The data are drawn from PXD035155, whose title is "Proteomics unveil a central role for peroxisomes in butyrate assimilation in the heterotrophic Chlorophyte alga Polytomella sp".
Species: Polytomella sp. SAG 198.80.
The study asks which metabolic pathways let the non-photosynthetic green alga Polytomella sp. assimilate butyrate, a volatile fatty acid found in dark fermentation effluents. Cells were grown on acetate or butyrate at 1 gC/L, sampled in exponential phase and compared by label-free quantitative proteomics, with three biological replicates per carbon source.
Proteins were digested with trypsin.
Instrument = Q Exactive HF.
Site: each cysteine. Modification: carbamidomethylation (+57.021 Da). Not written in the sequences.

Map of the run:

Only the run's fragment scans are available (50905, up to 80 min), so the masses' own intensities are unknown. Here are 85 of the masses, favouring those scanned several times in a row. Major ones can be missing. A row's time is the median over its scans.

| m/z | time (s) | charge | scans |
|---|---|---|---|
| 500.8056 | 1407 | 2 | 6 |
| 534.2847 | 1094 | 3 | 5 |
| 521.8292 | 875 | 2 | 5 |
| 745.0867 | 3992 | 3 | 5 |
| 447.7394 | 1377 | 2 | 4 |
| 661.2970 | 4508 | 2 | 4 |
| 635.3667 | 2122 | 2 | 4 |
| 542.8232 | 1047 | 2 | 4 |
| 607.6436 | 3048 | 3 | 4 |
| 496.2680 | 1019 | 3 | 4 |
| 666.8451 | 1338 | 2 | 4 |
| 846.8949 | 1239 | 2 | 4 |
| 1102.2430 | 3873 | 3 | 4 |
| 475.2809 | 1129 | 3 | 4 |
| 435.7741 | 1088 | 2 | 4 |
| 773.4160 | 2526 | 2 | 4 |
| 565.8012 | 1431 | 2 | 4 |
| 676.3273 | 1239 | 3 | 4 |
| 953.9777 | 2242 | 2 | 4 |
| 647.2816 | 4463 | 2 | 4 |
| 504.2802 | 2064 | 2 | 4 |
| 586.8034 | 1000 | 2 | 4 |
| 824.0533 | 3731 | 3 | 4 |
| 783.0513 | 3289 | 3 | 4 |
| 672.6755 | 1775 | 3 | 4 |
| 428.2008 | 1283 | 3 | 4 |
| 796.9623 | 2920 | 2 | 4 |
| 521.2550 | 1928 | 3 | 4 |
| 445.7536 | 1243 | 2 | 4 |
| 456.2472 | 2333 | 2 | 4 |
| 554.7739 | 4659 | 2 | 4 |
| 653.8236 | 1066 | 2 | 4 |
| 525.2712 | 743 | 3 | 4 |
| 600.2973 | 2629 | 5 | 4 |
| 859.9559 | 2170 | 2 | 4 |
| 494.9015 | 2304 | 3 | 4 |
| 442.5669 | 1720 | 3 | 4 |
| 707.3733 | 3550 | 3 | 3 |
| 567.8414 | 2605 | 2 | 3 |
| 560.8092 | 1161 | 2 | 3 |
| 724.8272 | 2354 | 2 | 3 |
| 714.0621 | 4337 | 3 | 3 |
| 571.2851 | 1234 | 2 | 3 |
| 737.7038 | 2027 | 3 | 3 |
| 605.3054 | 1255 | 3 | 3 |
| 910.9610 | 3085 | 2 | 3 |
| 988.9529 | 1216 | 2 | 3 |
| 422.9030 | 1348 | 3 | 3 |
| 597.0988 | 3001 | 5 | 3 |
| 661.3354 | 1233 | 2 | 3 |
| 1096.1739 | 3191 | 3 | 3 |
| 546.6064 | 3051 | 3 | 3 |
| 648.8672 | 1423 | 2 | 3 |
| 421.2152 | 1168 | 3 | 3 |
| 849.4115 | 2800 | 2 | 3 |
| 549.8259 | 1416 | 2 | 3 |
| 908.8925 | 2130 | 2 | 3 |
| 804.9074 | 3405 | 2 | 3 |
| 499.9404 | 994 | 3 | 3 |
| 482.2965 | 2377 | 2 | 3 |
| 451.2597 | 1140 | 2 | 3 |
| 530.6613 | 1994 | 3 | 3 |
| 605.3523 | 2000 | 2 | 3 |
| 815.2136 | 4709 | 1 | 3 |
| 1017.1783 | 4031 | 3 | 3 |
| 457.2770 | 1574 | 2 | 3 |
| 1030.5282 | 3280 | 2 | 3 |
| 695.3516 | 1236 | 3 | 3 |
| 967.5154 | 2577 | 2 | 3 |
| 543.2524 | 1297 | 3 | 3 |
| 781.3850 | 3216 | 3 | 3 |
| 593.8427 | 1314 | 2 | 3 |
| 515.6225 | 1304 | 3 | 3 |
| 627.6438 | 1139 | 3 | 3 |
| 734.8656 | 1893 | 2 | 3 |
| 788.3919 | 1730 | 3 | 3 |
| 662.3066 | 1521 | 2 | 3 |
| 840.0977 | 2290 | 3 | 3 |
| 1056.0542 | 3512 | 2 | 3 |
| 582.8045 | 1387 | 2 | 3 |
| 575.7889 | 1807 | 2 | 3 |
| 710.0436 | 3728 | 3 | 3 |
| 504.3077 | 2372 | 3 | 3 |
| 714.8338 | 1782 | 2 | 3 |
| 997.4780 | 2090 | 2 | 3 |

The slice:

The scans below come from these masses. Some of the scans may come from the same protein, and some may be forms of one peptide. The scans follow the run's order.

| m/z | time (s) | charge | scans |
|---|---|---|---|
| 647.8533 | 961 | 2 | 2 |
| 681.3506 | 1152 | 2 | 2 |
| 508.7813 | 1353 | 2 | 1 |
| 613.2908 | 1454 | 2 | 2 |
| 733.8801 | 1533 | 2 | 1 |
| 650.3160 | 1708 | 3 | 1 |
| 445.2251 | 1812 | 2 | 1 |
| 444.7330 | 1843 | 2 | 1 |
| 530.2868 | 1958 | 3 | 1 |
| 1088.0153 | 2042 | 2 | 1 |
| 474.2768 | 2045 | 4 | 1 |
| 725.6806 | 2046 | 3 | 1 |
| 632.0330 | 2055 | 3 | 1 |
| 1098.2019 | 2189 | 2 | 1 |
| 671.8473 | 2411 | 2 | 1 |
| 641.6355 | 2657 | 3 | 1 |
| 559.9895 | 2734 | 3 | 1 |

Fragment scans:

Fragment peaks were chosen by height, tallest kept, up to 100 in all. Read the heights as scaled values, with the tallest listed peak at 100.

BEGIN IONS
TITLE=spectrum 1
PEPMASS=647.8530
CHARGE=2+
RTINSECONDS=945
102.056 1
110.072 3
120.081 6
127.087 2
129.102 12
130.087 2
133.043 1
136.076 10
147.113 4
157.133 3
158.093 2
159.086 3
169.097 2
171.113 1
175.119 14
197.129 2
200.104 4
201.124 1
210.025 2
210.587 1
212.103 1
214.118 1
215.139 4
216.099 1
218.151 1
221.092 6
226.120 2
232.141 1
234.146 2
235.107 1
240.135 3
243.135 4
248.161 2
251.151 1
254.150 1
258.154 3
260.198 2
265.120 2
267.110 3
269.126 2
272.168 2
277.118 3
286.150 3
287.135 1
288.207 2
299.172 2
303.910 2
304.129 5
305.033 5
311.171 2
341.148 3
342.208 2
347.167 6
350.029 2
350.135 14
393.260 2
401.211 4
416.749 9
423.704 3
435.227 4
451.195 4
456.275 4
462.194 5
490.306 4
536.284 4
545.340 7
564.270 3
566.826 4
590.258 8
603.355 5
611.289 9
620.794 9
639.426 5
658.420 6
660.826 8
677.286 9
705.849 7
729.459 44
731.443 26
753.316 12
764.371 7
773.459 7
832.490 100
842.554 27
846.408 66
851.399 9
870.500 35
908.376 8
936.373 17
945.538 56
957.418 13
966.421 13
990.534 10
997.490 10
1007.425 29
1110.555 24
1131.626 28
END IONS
Rank 1: YGEITSVKIER [0.99]
From: Polyadenylate-binding protein (PPAR00522_LOCUS1012, A0A7S0UN68, Polytomella parva)
Fragment matches:
immonium E: 102.056
immonium Y: 136.076
y1-NH3: 158.093
y1: 175.119
b2: 221.092
y2-H2O: 286.150
y2-NH3: 287.135
b3: 350.135
y7²⁺: 416.749
y4: 545.340
b5: 564.270
y6: 731.443
y7: 832.490
y10: 1131.626

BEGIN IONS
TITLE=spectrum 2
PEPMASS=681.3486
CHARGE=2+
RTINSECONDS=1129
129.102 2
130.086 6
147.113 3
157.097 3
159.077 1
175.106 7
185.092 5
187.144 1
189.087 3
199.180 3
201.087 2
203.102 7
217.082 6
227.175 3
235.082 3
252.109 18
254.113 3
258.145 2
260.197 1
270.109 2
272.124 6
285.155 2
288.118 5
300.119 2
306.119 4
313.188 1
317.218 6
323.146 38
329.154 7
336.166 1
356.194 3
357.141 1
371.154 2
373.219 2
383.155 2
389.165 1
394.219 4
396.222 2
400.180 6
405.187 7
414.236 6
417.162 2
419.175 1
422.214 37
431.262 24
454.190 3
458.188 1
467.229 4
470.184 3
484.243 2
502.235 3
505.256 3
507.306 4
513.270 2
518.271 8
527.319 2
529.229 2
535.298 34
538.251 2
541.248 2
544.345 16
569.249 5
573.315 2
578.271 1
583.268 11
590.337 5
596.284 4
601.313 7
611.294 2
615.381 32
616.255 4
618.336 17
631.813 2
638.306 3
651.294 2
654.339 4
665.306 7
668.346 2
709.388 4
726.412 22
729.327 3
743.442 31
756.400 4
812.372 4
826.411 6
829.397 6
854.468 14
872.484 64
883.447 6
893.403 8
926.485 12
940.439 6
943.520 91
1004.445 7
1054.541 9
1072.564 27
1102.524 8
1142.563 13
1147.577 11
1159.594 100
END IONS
Rank 1: TTSEAEQAINGLK [0.99]
From: Polyadenylate-binding protein (PPAR00522_LOCUS1012, A0A7S0UN68, Polytomella parva)
Fragment matches:
y1-H2O: 129.102
y1-NH3: 130.086
y1: 147.113
a2: 175.106
b2-H2O: 185.092
TS internal: 189.087
EA internal: 201.087
b2: 203.102
SE internal: 217.082
y2: 260.197
SEA-H2O internal: 270.109
b3-H2O: 272.124
ING internal: 285.155
SEA internal: 288.118
QAI internal: 313.188
y3: 317.218
AING internal: 356.194
TSEA internal: 389.165
AEQA internal: 400.180
y4-NH3: 414.236
SEAE internal: 417.162
b4: 419.175
y4: 431.262
EAEQ internal: 458.188
y5-NH3: 527.319
y5: 544.345
y6: 615.381
y7-NH3: 726.412
y7: 743.442
y8-H2O: 854.468
y8: 872.484
y9-NH3: 926.485
y9: 943.520
y10: 1072.564
y11-NH3: 1142.563
y11: 1159.594

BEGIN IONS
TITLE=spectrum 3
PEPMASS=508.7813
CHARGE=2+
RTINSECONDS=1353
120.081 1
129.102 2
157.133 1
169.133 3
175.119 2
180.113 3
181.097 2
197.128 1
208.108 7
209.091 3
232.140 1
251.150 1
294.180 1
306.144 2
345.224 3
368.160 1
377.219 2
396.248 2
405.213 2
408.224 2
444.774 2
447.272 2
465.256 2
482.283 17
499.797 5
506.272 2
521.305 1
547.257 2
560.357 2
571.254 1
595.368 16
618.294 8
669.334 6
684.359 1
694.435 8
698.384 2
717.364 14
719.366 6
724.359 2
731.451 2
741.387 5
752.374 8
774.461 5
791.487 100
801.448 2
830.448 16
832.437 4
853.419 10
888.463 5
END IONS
Rank 1: KFGYINFK [0.90]
From: Polyadenylate-binding protein (PPAR00522_LOCUS1012, A0A7S0UN68, Polytomella parva)
Fragment matches:
immonium F: 120.081
y1-H2O: 129.102
y2: 294.180
y3: 408.224
y4: 521.305
y5: 684.359
y6-NH3: 724.359
y6: 741.387
b7-NH3: 853.419
y7: 888.463

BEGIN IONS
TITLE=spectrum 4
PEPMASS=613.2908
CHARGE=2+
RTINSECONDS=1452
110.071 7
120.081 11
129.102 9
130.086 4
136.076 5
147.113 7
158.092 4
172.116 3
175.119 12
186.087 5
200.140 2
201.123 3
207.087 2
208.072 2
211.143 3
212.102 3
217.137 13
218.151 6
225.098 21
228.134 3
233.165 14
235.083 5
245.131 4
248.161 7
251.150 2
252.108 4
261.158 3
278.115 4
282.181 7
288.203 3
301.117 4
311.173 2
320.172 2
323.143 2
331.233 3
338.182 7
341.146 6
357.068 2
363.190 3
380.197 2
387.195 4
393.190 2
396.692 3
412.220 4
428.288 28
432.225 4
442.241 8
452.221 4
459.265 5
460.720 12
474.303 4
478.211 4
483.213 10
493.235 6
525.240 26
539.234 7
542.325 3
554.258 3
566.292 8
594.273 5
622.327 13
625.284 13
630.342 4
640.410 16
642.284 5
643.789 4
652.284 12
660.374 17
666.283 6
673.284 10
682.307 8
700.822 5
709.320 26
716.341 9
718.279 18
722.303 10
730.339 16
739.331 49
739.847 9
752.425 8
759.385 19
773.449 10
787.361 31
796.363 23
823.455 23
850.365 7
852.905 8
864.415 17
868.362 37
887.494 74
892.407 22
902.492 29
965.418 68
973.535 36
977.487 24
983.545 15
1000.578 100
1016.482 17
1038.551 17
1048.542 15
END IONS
Rank 1: FLPENFDDTK [0.99]
From: Polyadenylate-binding protein (PPAR00522_LOCUS1012, A0A7S0UN68, Polytomella parva)
Fragment matches:
immonium F: 120.081
y1-H2O: 129.102
y1-NH3: 130.086
y1: 147.113
a2: 233.165
y2: 248.161
b2: 261.158
PEN internal: 341.146
y3: 363.190
y4: 478.211
y8²⁺: 483.213
y5: 625.284
y6-NH3: 722.303
y6: 739.331
y7-H2O: 850.365
y7: 868.362
y8: 965.418

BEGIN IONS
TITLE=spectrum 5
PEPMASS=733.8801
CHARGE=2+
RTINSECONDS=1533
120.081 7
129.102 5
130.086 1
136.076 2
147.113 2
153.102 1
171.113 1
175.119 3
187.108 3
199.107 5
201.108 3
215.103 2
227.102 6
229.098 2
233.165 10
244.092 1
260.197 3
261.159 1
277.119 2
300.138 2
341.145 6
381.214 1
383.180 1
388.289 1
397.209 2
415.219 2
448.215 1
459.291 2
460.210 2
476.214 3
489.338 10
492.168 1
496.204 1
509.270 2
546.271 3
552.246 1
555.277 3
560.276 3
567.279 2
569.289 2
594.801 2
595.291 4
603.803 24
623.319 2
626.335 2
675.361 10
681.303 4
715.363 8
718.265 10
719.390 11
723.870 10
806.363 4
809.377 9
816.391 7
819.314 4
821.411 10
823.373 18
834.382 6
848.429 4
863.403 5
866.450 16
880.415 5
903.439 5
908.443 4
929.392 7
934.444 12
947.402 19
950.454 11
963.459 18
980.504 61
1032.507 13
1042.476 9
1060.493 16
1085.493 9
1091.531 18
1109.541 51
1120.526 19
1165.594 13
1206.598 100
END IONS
Compared with scan 4, the neutral mass is about 241.18 Da heavier. Recurring here: that scan's b2 and y1. Moved by the same mass: scan 4's y2 to 489.338 (y4 here), y4 to 719.390 (y6 here), y5 to 866.450 (y7 here), y6 to 980.504 (y8 here), y7 to 1109.541 (y9 here).
Rank 1: FLPENFDDTKLK [0.99]
From: Polyadenylate-binding protein (PPAR00522_LOCUS1012, A0A7S0UN68, Polytomella parva)
Fragment matches:
immonium F: 120.081
y1-H2O: 129.102
y1-NH3: 130.086
y1: 147.113
PE-CO internal: 199.107
PE internal: 227.102
a2: 233.165
EN internal: 244.092
y2: 260.197
b2: 261.159
PEN internal: 341.145
y3: 388.289
y4: 489.338
NFDD internal: 492.168
y9-H2O²⁺: 546.271
y9²⁺: 555.277
y10-H2O²⁺: 594.801
y10²⁺: 603.803
PENFDD internal: 718.265
y6: 719.390
y7: 866.450
y8: 980.504
y9-H2O: 1091.531
y9: 1109.541
y10: 1206.598

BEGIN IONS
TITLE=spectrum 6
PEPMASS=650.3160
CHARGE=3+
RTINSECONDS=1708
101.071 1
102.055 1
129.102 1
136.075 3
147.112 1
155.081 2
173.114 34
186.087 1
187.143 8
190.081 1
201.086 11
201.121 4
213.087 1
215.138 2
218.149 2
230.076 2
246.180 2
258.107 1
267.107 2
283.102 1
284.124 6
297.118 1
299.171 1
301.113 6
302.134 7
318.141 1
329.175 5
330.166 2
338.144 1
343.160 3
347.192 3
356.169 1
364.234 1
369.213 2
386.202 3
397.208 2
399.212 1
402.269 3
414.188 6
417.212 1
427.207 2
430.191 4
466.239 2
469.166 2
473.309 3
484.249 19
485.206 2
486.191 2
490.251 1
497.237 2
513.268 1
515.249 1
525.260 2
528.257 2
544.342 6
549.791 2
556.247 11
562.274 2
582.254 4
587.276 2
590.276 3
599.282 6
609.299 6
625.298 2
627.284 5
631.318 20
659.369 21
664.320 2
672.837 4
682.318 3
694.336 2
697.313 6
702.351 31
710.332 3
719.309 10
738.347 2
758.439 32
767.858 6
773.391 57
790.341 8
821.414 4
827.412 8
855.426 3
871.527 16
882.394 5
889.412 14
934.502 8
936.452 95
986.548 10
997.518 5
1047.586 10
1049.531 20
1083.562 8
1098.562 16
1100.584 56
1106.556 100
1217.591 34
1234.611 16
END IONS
Rank 1: AETIDGQQGLYAAFHEAK [0.99]
From: Polyadenylate-binding protein (PPAR00522_LOCUS1012, A0A7S0UN68, Polytomella parva)
Fragment matches:
immonium Q: 101.071
immonium E: 102.055
y1-H2O: 129.102
immonium Y: 136.075
y1: 147.112
GQ internal: 186.087
TI-CO internal: 187.143
b2: 201.086
y2-NH3: 201.121
TI internal: 215.138
y2: 218.149
HE internal: 267.107
b3-H2O: 284.124
QGL internal: 299.171
DGQ internal: 301.113
b3: 302.134
y3-H2O: 329.175
y3-NH3: 330.166
HEA internal: 338.144
y6-NH3²⁺: 343.160
y3: 347.192
AFH internal: 356.169
b4-H2O: 397.208
AAFH internal: 427.207
y4-H2O: 466.239
y4: 484.249
y11-NH3²⁺: 609.299
y5: 631.318
y12-H2O²⁺: 672.837
b7-H2O: 697.313
y6: 702.351
y14²⁺: 767.858
y7: 773.391
b9-H2O: 882.394
y8: 936.452
y9: 1049.531
y10: 1106.556
y11-NH3: 1217.591
y11: 1234.611
Likely interfering peptide: TVNDLVDAAGVVK, charge 2, m/z 650.86; its peaks: y2 246.180, y4 402.269, b4 430.191, y5 473.309, y6 544.342, y7 659.369, y8 758.439, y10 986.548, y11 1100.584

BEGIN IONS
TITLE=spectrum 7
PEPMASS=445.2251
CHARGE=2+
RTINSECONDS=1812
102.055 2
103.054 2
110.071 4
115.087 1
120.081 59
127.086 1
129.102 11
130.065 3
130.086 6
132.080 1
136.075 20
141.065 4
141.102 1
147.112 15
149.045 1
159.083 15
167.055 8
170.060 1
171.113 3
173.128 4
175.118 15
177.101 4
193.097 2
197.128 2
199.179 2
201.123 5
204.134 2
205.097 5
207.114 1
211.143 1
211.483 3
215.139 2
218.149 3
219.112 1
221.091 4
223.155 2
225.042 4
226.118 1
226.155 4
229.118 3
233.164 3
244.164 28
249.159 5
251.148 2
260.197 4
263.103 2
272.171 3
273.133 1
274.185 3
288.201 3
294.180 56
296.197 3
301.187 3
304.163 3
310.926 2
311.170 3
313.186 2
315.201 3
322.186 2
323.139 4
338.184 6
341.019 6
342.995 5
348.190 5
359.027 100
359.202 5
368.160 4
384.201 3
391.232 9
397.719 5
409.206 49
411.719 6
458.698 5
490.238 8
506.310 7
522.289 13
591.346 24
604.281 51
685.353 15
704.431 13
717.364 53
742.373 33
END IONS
Rank 1: FGYIN(+0.98)FK [0.99]
From: Polyadenylate-binding protein (PPAR00522_LOCUS1012, A0A7S0UN68, Polytomella parva)
Fragment matches:
immonium F: 120.081
y1-H2O: 129.102
y1-NH3: 130.086
immonium Y: 136.075
y1: 147.112
a2: 177.101
b2: 205.097
y2: 294.180
b3: 368.160
y3: 409.206
y4: 522.289
y5: 685.353
y6: 742.373

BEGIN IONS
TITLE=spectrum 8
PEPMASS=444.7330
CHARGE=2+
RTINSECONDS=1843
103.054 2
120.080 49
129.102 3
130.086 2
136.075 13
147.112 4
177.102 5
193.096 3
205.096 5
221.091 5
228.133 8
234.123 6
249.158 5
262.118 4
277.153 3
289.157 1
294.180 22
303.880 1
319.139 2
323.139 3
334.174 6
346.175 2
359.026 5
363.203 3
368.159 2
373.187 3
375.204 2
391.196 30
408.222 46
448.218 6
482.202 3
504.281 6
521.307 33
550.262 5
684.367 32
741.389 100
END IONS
Compared with scan 7, the neutral mass is about 0.98 Da lighter. Shared peaks include scan 7's b2, b3, y1 and y2. Moved by the same mass: scan 7's y3 to 408.222, y4 to 521.307, y5 to 684.367, y6 to 741.389.
Rank 1: FGYINFK [0.99]
From: Polyadenylate-binding protein (PPAR00522_LOCUS1012, A0A7S0UN68, Polytomella parva)
Fragment matches:
immonium F: 120.080
y1-H2O: 129.102
y1-NH3: 130.086
immonium Y: 136.075
y1: 147.112
a2: 177.102
GY-CO internal: 193.096
b2: 205.096
GY internal: 221.091
IN internal: 228.133
NF-CO internal: 234.123
NF internal: 262.118
y2-NH3: 277.153
y2: 294.180
y5-NH3²⁺: 334.174
b3: 368.159
INF internal: 375.204
y3-NH3: 391.196
y3: 408.222
GYIN internal: 448.218
y4-NH3: 504.281
y4: 521.307
y5: 684.367
y6: 741.389

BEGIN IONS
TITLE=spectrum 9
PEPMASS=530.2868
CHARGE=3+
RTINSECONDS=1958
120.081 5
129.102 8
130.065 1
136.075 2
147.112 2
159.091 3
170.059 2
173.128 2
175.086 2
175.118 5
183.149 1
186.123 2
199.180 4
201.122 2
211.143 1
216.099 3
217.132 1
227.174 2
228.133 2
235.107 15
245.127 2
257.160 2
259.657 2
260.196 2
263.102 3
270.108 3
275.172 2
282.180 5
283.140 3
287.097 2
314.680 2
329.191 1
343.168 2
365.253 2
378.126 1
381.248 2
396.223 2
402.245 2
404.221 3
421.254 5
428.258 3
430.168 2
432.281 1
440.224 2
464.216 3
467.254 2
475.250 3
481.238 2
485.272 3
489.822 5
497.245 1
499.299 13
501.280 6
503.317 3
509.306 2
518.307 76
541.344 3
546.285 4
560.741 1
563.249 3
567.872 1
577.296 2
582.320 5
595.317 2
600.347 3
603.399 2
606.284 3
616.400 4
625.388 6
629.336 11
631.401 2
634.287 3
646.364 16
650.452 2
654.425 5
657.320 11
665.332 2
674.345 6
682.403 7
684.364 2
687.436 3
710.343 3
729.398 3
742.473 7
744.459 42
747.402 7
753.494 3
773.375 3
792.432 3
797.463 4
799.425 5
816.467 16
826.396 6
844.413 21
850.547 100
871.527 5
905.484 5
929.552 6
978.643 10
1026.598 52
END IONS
Rank 1: DFDGKPLAVQPFVR [0.99]
From: Polyadenylate-binding protein (PPAR00522_LOCUS1012, A0A7S0UN68, Polytomella parva)
Fragment matches:
immonium F: 120.081
y1: 175.118
a2: 235.107
y2-NH3: 257.160
y4²⁺: 259.657
b2: 263.102
PLA internal: 282.180
b3: 378.126
PLAV internal: 381.248
AVQP internal: 396.223
y3-NH3: 404.221
y3: 421.254
y4-NH3: 501.280
PLAVQ internal: 509.306
y4: 518.307
b5: 563.249
y5-NH3: 629.336
y5: 646.364
b7: 773.375
y7: 816.467
b8-H2O: 826.396
b8: 844.413
y8: 929.552
y9: 1026.598

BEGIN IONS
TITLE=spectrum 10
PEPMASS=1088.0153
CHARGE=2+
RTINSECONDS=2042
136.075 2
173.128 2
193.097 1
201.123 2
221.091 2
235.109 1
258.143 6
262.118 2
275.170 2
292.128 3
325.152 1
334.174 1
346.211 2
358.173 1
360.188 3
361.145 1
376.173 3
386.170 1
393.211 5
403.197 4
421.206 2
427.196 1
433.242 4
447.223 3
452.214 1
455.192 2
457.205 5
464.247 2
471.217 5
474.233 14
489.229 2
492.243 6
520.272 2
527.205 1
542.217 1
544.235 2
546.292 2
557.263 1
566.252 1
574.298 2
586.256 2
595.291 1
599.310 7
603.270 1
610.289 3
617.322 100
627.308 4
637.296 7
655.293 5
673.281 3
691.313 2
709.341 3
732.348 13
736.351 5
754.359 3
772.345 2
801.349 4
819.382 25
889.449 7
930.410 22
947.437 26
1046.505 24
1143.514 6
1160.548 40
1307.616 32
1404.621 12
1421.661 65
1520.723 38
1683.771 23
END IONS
Rank 1: SLGYAYVNFNVQSDPSSAQK [0.99]
From: Polyadenylate-binding protein (PPAR00522_LOCUS1012, A0A7S0UN68, Polytomella parva)
Fragment matches:
immonium Y: 136.075
a2: 173.128
GY-CO internal: 193.097
b2: 201.123
GY internal: 221.091
YA internal: 235.109
b3: 258.143
NF internal: 262.118
y2: 275.170
GYA internal: 292.128
LGY internal: 334.174
a4: 393.211
b4-H2O: 403.197
b4: 421.206
y4: 433.242
GYAY internal: 455.192
a5: 464.247
PSSAQ internal: 471.217
b5-H2O: 474.233
b5: 492.243
y5: 520.272
y6-H2O: 599.310
y6: 617.322
b6-H2O: 637.296
y7: 732.348
y8: 819.382
y9-NH3: 930.410
y9: 947.437
y10: 1046.505
y11-NH3: 1143.514
y11: 1160.548
y12: 1307.616
y13-NH3: 1404.621
y13: 1421.661
y14: 1520.723

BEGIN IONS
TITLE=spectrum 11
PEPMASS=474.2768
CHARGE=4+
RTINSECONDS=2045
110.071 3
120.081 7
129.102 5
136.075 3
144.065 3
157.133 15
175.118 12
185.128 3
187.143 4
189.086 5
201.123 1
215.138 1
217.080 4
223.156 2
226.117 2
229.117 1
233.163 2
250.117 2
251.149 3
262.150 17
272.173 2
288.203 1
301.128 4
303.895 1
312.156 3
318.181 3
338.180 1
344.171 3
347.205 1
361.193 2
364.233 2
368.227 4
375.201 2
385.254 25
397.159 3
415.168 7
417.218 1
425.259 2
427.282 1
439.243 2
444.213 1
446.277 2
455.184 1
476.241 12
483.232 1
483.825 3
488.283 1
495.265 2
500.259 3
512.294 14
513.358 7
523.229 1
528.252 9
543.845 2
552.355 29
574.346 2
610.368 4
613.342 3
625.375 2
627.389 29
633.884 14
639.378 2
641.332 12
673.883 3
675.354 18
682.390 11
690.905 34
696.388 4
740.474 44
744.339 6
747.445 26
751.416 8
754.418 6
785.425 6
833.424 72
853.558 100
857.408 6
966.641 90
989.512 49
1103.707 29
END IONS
Rank 1: ALDTLNYHLLLNKPIR [0.99]
From: Polyadenylate-binding protein (PPAR00522_LOCUS1012, A0A7S0UN68, Polytomella parva)
Fragment matches:
immonium H: 110.071
immonium Y: 136.075
a2: 157.133
y1: 175.118
b2: 185.128
TL-CO internal: 187.143
DT-CO internal: 189.086
LD-CO internal: 201.123
TL internal: 215.138
DT internal: 217.080
HL-CO internal: 223.156
LD internal: 229.117
HL internal: 251.149
y2: 288.203
YH internal: 301.128
HLL internal: 364.233
y3-NH3: 368.227
y3: 385.254
NYH internal: 415.168
y7²⁺: 427.282
y8²⁺: 483.825
LNYH internal: 528.252
y9-NH3²⁺: 543.845
y9²⁺: 552.355
y5-NH3: 610.368
y10-NH3²⁺: 625.375
y5: 627.389
y10²⁺: 633.884
y11-NH3²⁺: 682.390
y11²⁺: 690.905
y6: 740.474
y12²⁺: 747.445
y7: 853.558
y8: 966.641
y9: 1103.707

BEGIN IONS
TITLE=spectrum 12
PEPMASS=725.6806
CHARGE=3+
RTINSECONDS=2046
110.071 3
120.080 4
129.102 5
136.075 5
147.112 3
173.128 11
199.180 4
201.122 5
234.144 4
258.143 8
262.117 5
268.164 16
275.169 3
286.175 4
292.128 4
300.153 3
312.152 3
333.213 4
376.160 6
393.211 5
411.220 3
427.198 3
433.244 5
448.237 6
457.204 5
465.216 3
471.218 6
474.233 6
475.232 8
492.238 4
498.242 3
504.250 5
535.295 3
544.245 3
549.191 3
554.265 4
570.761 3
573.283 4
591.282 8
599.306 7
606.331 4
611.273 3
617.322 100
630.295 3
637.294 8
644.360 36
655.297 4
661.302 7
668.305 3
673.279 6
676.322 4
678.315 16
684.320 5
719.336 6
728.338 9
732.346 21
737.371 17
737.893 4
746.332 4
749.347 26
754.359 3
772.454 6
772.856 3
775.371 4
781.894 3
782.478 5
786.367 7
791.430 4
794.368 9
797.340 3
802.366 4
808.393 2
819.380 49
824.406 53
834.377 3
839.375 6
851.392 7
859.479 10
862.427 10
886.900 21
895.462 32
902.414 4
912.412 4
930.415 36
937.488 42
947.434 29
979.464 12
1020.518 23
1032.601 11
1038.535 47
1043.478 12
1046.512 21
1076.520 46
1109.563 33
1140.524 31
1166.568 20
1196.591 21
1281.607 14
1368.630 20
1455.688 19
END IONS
Same neutral mass as scan 10, in a different charge state and at about the same time. Recurring here: scan 10's b5, y2, y4, y6, y7, y8, y9 and y10.
Rank 1: SLGYAYVNFNVQSDPSSAQK [0.99]
From: Polyadenylate-binding protein (PPAR00522_LOCUS1012, A0A7S0UN68, Polytomella parva)
Fragment matches:
immonium F: 120.080
y1-H2O: 129.102
immonium Y: 136.075
y1: 147.112
a2: 173.128
b2: 201.122
b3: 258.143
y2: 275.169
GYA internal: 292.128
y6-H2O²⁺: 300.153
NFN internal: 376.160
y4: 433.244
y9-H2O²⁺: 465.216
PSSAQ internal: 471.218
y9²⁺: 474.233
b5: 492.238
y6-H2O: 599.306
y6: 617.322
b6-H2O: 637.294
b6: 655.297
y7: 732.346
b7: 754.359
y8-NH3: 802.366
y8: 819.380
b8-NH3: 851.392
y9-NH3: 930.415
y9: 947.434
y18-NH3²⁺: 979.464
y10: 1046.512

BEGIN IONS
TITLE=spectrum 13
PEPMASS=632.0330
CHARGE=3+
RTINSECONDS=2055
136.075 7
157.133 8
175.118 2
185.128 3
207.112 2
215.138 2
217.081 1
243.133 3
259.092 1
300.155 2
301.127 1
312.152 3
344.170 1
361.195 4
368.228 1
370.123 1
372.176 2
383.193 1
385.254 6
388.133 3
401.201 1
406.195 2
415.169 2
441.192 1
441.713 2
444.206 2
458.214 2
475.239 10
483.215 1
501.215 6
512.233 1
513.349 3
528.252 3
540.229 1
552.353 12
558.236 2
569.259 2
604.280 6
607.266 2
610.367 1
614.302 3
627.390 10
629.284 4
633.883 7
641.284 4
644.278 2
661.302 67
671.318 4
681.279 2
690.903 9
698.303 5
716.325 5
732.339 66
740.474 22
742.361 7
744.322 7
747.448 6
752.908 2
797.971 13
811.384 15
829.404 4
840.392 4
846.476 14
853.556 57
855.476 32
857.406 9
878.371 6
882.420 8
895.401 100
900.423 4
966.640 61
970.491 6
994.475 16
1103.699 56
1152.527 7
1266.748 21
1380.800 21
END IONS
The same neutral mass as scan 11, in a different charge state and at about the same time. Recurring here: that scan's y6, y7, y8, y9, y9²⁺, y10²⁺, y11²⁺ and y12²⁺.
Rank 1: ALDTLNYHLLLNKPIR [0.99]
From: Polyadenylate-binding protein (PPAR00522_LOCUS1012, A0A7S0UN68, Polytomella parva)
Fragment matches:
immonium Y: 136.075
a2: 157.133
y1: 175.118
b2: 185.128
TL internal: 215.138
DT internal: 217.081
b3: 300.155
YH internal: 301.127
y3-NH3: 368.228
b4-H2O: 383.193
y3: 385.254
b4: 401.201
NYH internal: 415.169
DTLN internal: 444.206
y4: 513.349
LNYH internal: 528.252
y9²⁺: 552.353
y5-NH3: 610.367
y5: 627.390
y10²⁺: 633.883
y11²⁺: 690.903
y6: 740.474
y12²⁺: 747.448
y13²⁺: 797.971
y14-H2O²⁺: 846.476
y7: 853.556
y14²⁺: 855.476
y8: 966.640
y9: 1103.699
y11: 1380.800

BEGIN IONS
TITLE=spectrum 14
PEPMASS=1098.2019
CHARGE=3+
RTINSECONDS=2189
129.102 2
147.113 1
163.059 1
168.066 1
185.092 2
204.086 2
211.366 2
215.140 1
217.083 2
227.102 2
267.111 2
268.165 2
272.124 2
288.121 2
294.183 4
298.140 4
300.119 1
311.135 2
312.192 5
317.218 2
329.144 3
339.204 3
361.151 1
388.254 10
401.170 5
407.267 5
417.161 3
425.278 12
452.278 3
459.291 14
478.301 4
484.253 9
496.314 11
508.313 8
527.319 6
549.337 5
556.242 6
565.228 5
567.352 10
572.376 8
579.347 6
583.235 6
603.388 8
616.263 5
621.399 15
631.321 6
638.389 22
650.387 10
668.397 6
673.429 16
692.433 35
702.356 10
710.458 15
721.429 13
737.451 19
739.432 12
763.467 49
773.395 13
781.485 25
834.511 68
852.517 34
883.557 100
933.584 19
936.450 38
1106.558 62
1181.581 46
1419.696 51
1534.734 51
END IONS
Against scan 6, the neutral mass is about 1343.66 Da heavier. Recurring here: scan 6's y1, y4, y5, y6, y7, y8 and y10.
Rank 1: TTSEAEQAIN(+0.98)GLKAETIDGQQGLYAAFHEAK [0.90]
From: Polyadenylate-binding protein (PPAR00522_LOCUS1012, A0A7S0UN68, Polytomella parva)
Fragment matches:
y1-H2O: 129.102
y1: 147.113
b2-H2O: 185.092
b3-H2O: 272.124
SEA internal: 288.121
AEQ-H2O internal: 311.135
AEQ internal: 329.144
b4-H2O: 401.170
SEAE internal: 417.161
y4: 484.253
y5: 631.321
y6: 702.356
y7: 773.395
y8: 936.450
y10: 1106.558
y22²⁺: 1181.581
y13: 1419.696
y14: 1534.734

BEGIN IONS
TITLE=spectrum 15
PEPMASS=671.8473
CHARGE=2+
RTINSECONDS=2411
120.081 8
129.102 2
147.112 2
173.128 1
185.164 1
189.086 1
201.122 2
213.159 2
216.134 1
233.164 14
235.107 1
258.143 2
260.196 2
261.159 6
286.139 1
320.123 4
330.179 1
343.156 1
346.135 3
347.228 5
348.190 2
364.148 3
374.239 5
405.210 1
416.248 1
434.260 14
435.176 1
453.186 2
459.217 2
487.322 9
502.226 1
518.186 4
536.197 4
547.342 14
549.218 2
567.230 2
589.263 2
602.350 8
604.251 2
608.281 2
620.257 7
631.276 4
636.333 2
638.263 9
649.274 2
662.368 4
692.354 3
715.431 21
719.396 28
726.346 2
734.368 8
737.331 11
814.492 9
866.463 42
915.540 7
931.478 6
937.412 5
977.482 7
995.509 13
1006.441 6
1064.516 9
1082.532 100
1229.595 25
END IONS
Rank 1: IFSEFGDISSLK [0.99]
From: Polyadenylate-binding protein (PPAR00522_LOCUS1012, A0A7S0UN68, Polytomella parva)
Fragment matches:
immonium F: 120.081
y1-H2O: 129.102
y1: 147.112
IS-CO internal: 173.128
IS internal: 201.122
a2: 233.164
FS internal: 235.107
y2: 260.196
b2: 261.159
GDI internal: 286.139
FGD internal: 320.123
b3-H2O: 330.179
y3: 347.228
b3: 348.190
FSE internal: 364.148
y4-H2O: 416.248
y4: 434.260
b4-H2O: 459.217
y5: 547.342
y6: 662.368
y7: 719.396
y8: 866.463
y9-H2O: 977.482
y9: 995.509
y10-H2O: 1064.516
y10: 1082.532
y11: 1229.595

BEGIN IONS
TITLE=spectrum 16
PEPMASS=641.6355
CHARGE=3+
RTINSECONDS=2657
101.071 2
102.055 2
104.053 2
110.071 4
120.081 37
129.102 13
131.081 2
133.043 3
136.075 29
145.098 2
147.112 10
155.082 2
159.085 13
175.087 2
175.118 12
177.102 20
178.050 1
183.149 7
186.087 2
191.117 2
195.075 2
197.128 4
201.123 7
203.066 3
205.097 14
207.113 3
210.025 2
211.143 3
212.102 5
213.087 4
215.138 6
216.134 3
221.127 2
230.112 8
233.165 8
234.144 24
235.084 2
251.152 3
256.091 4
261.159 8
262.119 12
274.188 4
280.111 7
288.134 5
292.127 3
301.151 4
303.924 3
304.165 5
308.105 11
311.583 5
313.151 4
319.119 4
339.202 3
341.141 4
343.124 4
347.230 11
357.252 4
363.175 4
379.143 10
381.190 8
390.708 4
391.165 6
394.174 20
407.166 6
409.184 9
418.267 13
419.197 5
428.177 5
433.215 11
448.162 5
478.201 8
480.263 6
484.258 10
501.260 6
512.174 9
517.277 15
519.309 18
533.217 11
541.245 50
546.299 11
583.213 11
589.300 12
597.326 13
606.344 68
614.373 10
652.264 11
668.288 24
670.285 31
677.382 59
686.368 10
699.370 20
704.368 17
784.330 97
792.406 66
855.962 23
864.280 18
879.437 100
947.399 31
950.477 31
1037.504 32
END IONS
Rank 1: GFGFVCFASASDASTAISK [0.99]
From: Polyadenylate-binding protein (PPAR00522_LOCUS1012, A0A7S0UN68, Polytomella parva)
Fragment matches:
immonium F: 120.081
y1-H2O: 129.102
immonium C(cam): 133.043
y1: 147.112
a2: 177.102
y4-NH3²⁺: 201.123
SD internal: 203.066
b2: 205.097
ASA-H2O internal: 212.102
y2-H2O: 216.134
ASA internal: 230.112
y2: 234.144
y5-H2O²⁺: 251.152
b3: 262.119
CF-CO internal: 280.111
GFV internal: 304.165
CF internal: 308.105
y3: 347.230
CFA internal: 379.143
a4: 381.190
b4: 409.184
y4: 418.267
y5: 519.309
y6: 606.344
b6: 668.288
y7: 677.382
y8: 792.406
y9: 879.437
y10: 950.477
y11: 1037.504

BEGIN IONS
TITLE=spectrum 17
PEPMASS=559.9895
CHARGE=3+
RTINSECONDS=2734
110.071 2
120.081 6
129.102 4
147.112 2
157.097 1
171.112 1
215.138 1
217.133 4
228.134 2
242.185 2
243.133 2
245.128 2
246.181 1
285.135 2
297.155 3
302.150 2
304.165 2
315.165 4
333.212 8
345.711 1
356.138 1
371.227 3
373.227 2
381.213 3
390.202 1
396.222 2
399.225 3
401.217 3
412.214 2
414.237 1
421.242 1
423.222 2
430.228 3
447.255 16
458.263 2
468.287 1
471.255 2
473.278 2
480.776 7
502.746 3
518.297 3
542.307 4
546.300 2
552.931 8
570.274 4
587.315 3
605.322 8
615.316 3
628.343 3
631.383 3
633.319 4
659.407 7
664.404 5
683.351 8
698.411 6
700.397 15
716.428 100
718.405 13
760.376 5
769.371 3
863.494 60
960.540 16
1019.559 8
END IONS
Rank 1: LKELFSPFGVINSVK [0.99]
From: Polyadenylate-binding protein (PPAR00522_LOCUS1012, A0A7S0UN68, Polytomella parva)
Fragment matches:
immonium F: 120.081
y1-H2O: 129.102
y1: 147.112
GV internal: 157.097
EL-CO internal: 215.138
PF-CO internal: 217.133
IN internal: 228.134
b2: 242.185
EL internal: 243.133
PF internal: 245.128
y2: 246.181
INS-H2O internal: 297.155
PFG internal: 302.150
FGV internal: 304.165
INS internal: 315.165
y3: 333.212
b3: 371.227
ELF internal: 390.202
b7-H2O²⁺: 399.225
PFGV internal: 401.217
y4-NH3: 430.228
y4: 447.255
y9²⁺: 480.776
KELF internal: 518.297
PFGVIN internal: 628.343
b5: 631.383
y6: 659.407
y7-H2O: 698.411
b6-H2O: 700.397
y7: 716.428
b6: 718.405
y8: 863.494
y9: 960.540
b9: 1019.559

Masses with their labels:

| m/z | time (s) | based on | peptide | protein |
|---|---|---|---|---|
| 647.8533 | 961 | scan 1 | YGEITSVKIER | Polyadenylate-binding protein (A0A7S0UN68) |
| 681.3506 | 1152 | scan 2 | TTSEAEQAINGLK | Polyadenylate-binding protein (A0A7S0UN68) |
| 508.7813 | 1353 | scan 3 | KFGYINFK | Polyadenylate-binding protein (A0A7S0UN68) |
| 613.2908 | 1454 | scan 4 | FLPENFDDTK | Polyadenylate-binding protein (A0A7S0UN68) |
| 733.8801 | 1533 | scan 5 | FLPENFDDTKLK | Polyadenylate-binding protein (A0A7S0UN68) |
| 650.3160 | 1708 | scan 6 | AETIDGQQGLYAAFHEAK | Polyadenylate-binding protein (A0A7S0UN68) |
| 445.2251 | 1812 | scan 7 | FGYIN(+0.98)FK | Polyadenylate-binding protein (A0A7S0UN68) |
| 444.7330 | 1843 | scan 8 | FGYINFK | Polyadenylate-binding protein (A0A7S0UN68) |
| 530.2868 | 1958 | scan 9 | DFDGKPLAVQPFVR | Polyadenylate-binding protein (A0A7S0UN68) |
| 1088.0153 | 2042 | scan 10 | SLGYAYVNFNVQSDPSSAQK | Polyadenylate-binding protein (A0A7S0UN68) |
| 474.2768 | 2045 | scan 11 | ALDTLNYHLLLNKPIR | Polyadenylate-binding protein (A0A7S0UN68) |
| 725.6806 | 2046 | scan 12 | SLGYAYVNFNVQSDPSSAQK | Polyadenylate-binding protein (A0A7S0UN68) |
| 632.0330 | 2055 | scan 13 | ALDTLNYHLLLNKPIR | Polyadenylate-binding protein (A0A7S0UN68) |
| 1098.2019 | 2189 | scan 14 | TTSEAEQAIN(+0.98)GLKAETIDGQQGLYAAFHEAK | Polyadenylate-binding protein (A0A7S0UN68) |
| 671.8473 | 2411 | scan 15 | IFSEFGDISSLK | Polyadenylate-binding protein (A0A7S0UN68) |
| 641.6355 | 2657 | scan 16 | GFGFVCFASASDASTAISK | Polyadenylate-binding protein (A0A7S0UN68) |
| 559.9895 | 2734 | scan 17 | LKELFSPFGVINSVK | Polyadenylate-binding protein (A0A7S0UN68) |

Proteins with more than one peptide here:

- Scans 1, 2, 3, 4, 5, 6, 7, 8, 9, 10, 11, 12, 13, 14, 15, 16 and 17: 14 peptides of Polyadenylate-binding protein (PPAR00522_LOCUS1012, A0A7S0UN68, Polytomella parva). These scans cover residues 78-113, 148-159, 193-206, 240-250, 258-296, 327-351 and 362-380 of its 646 residues.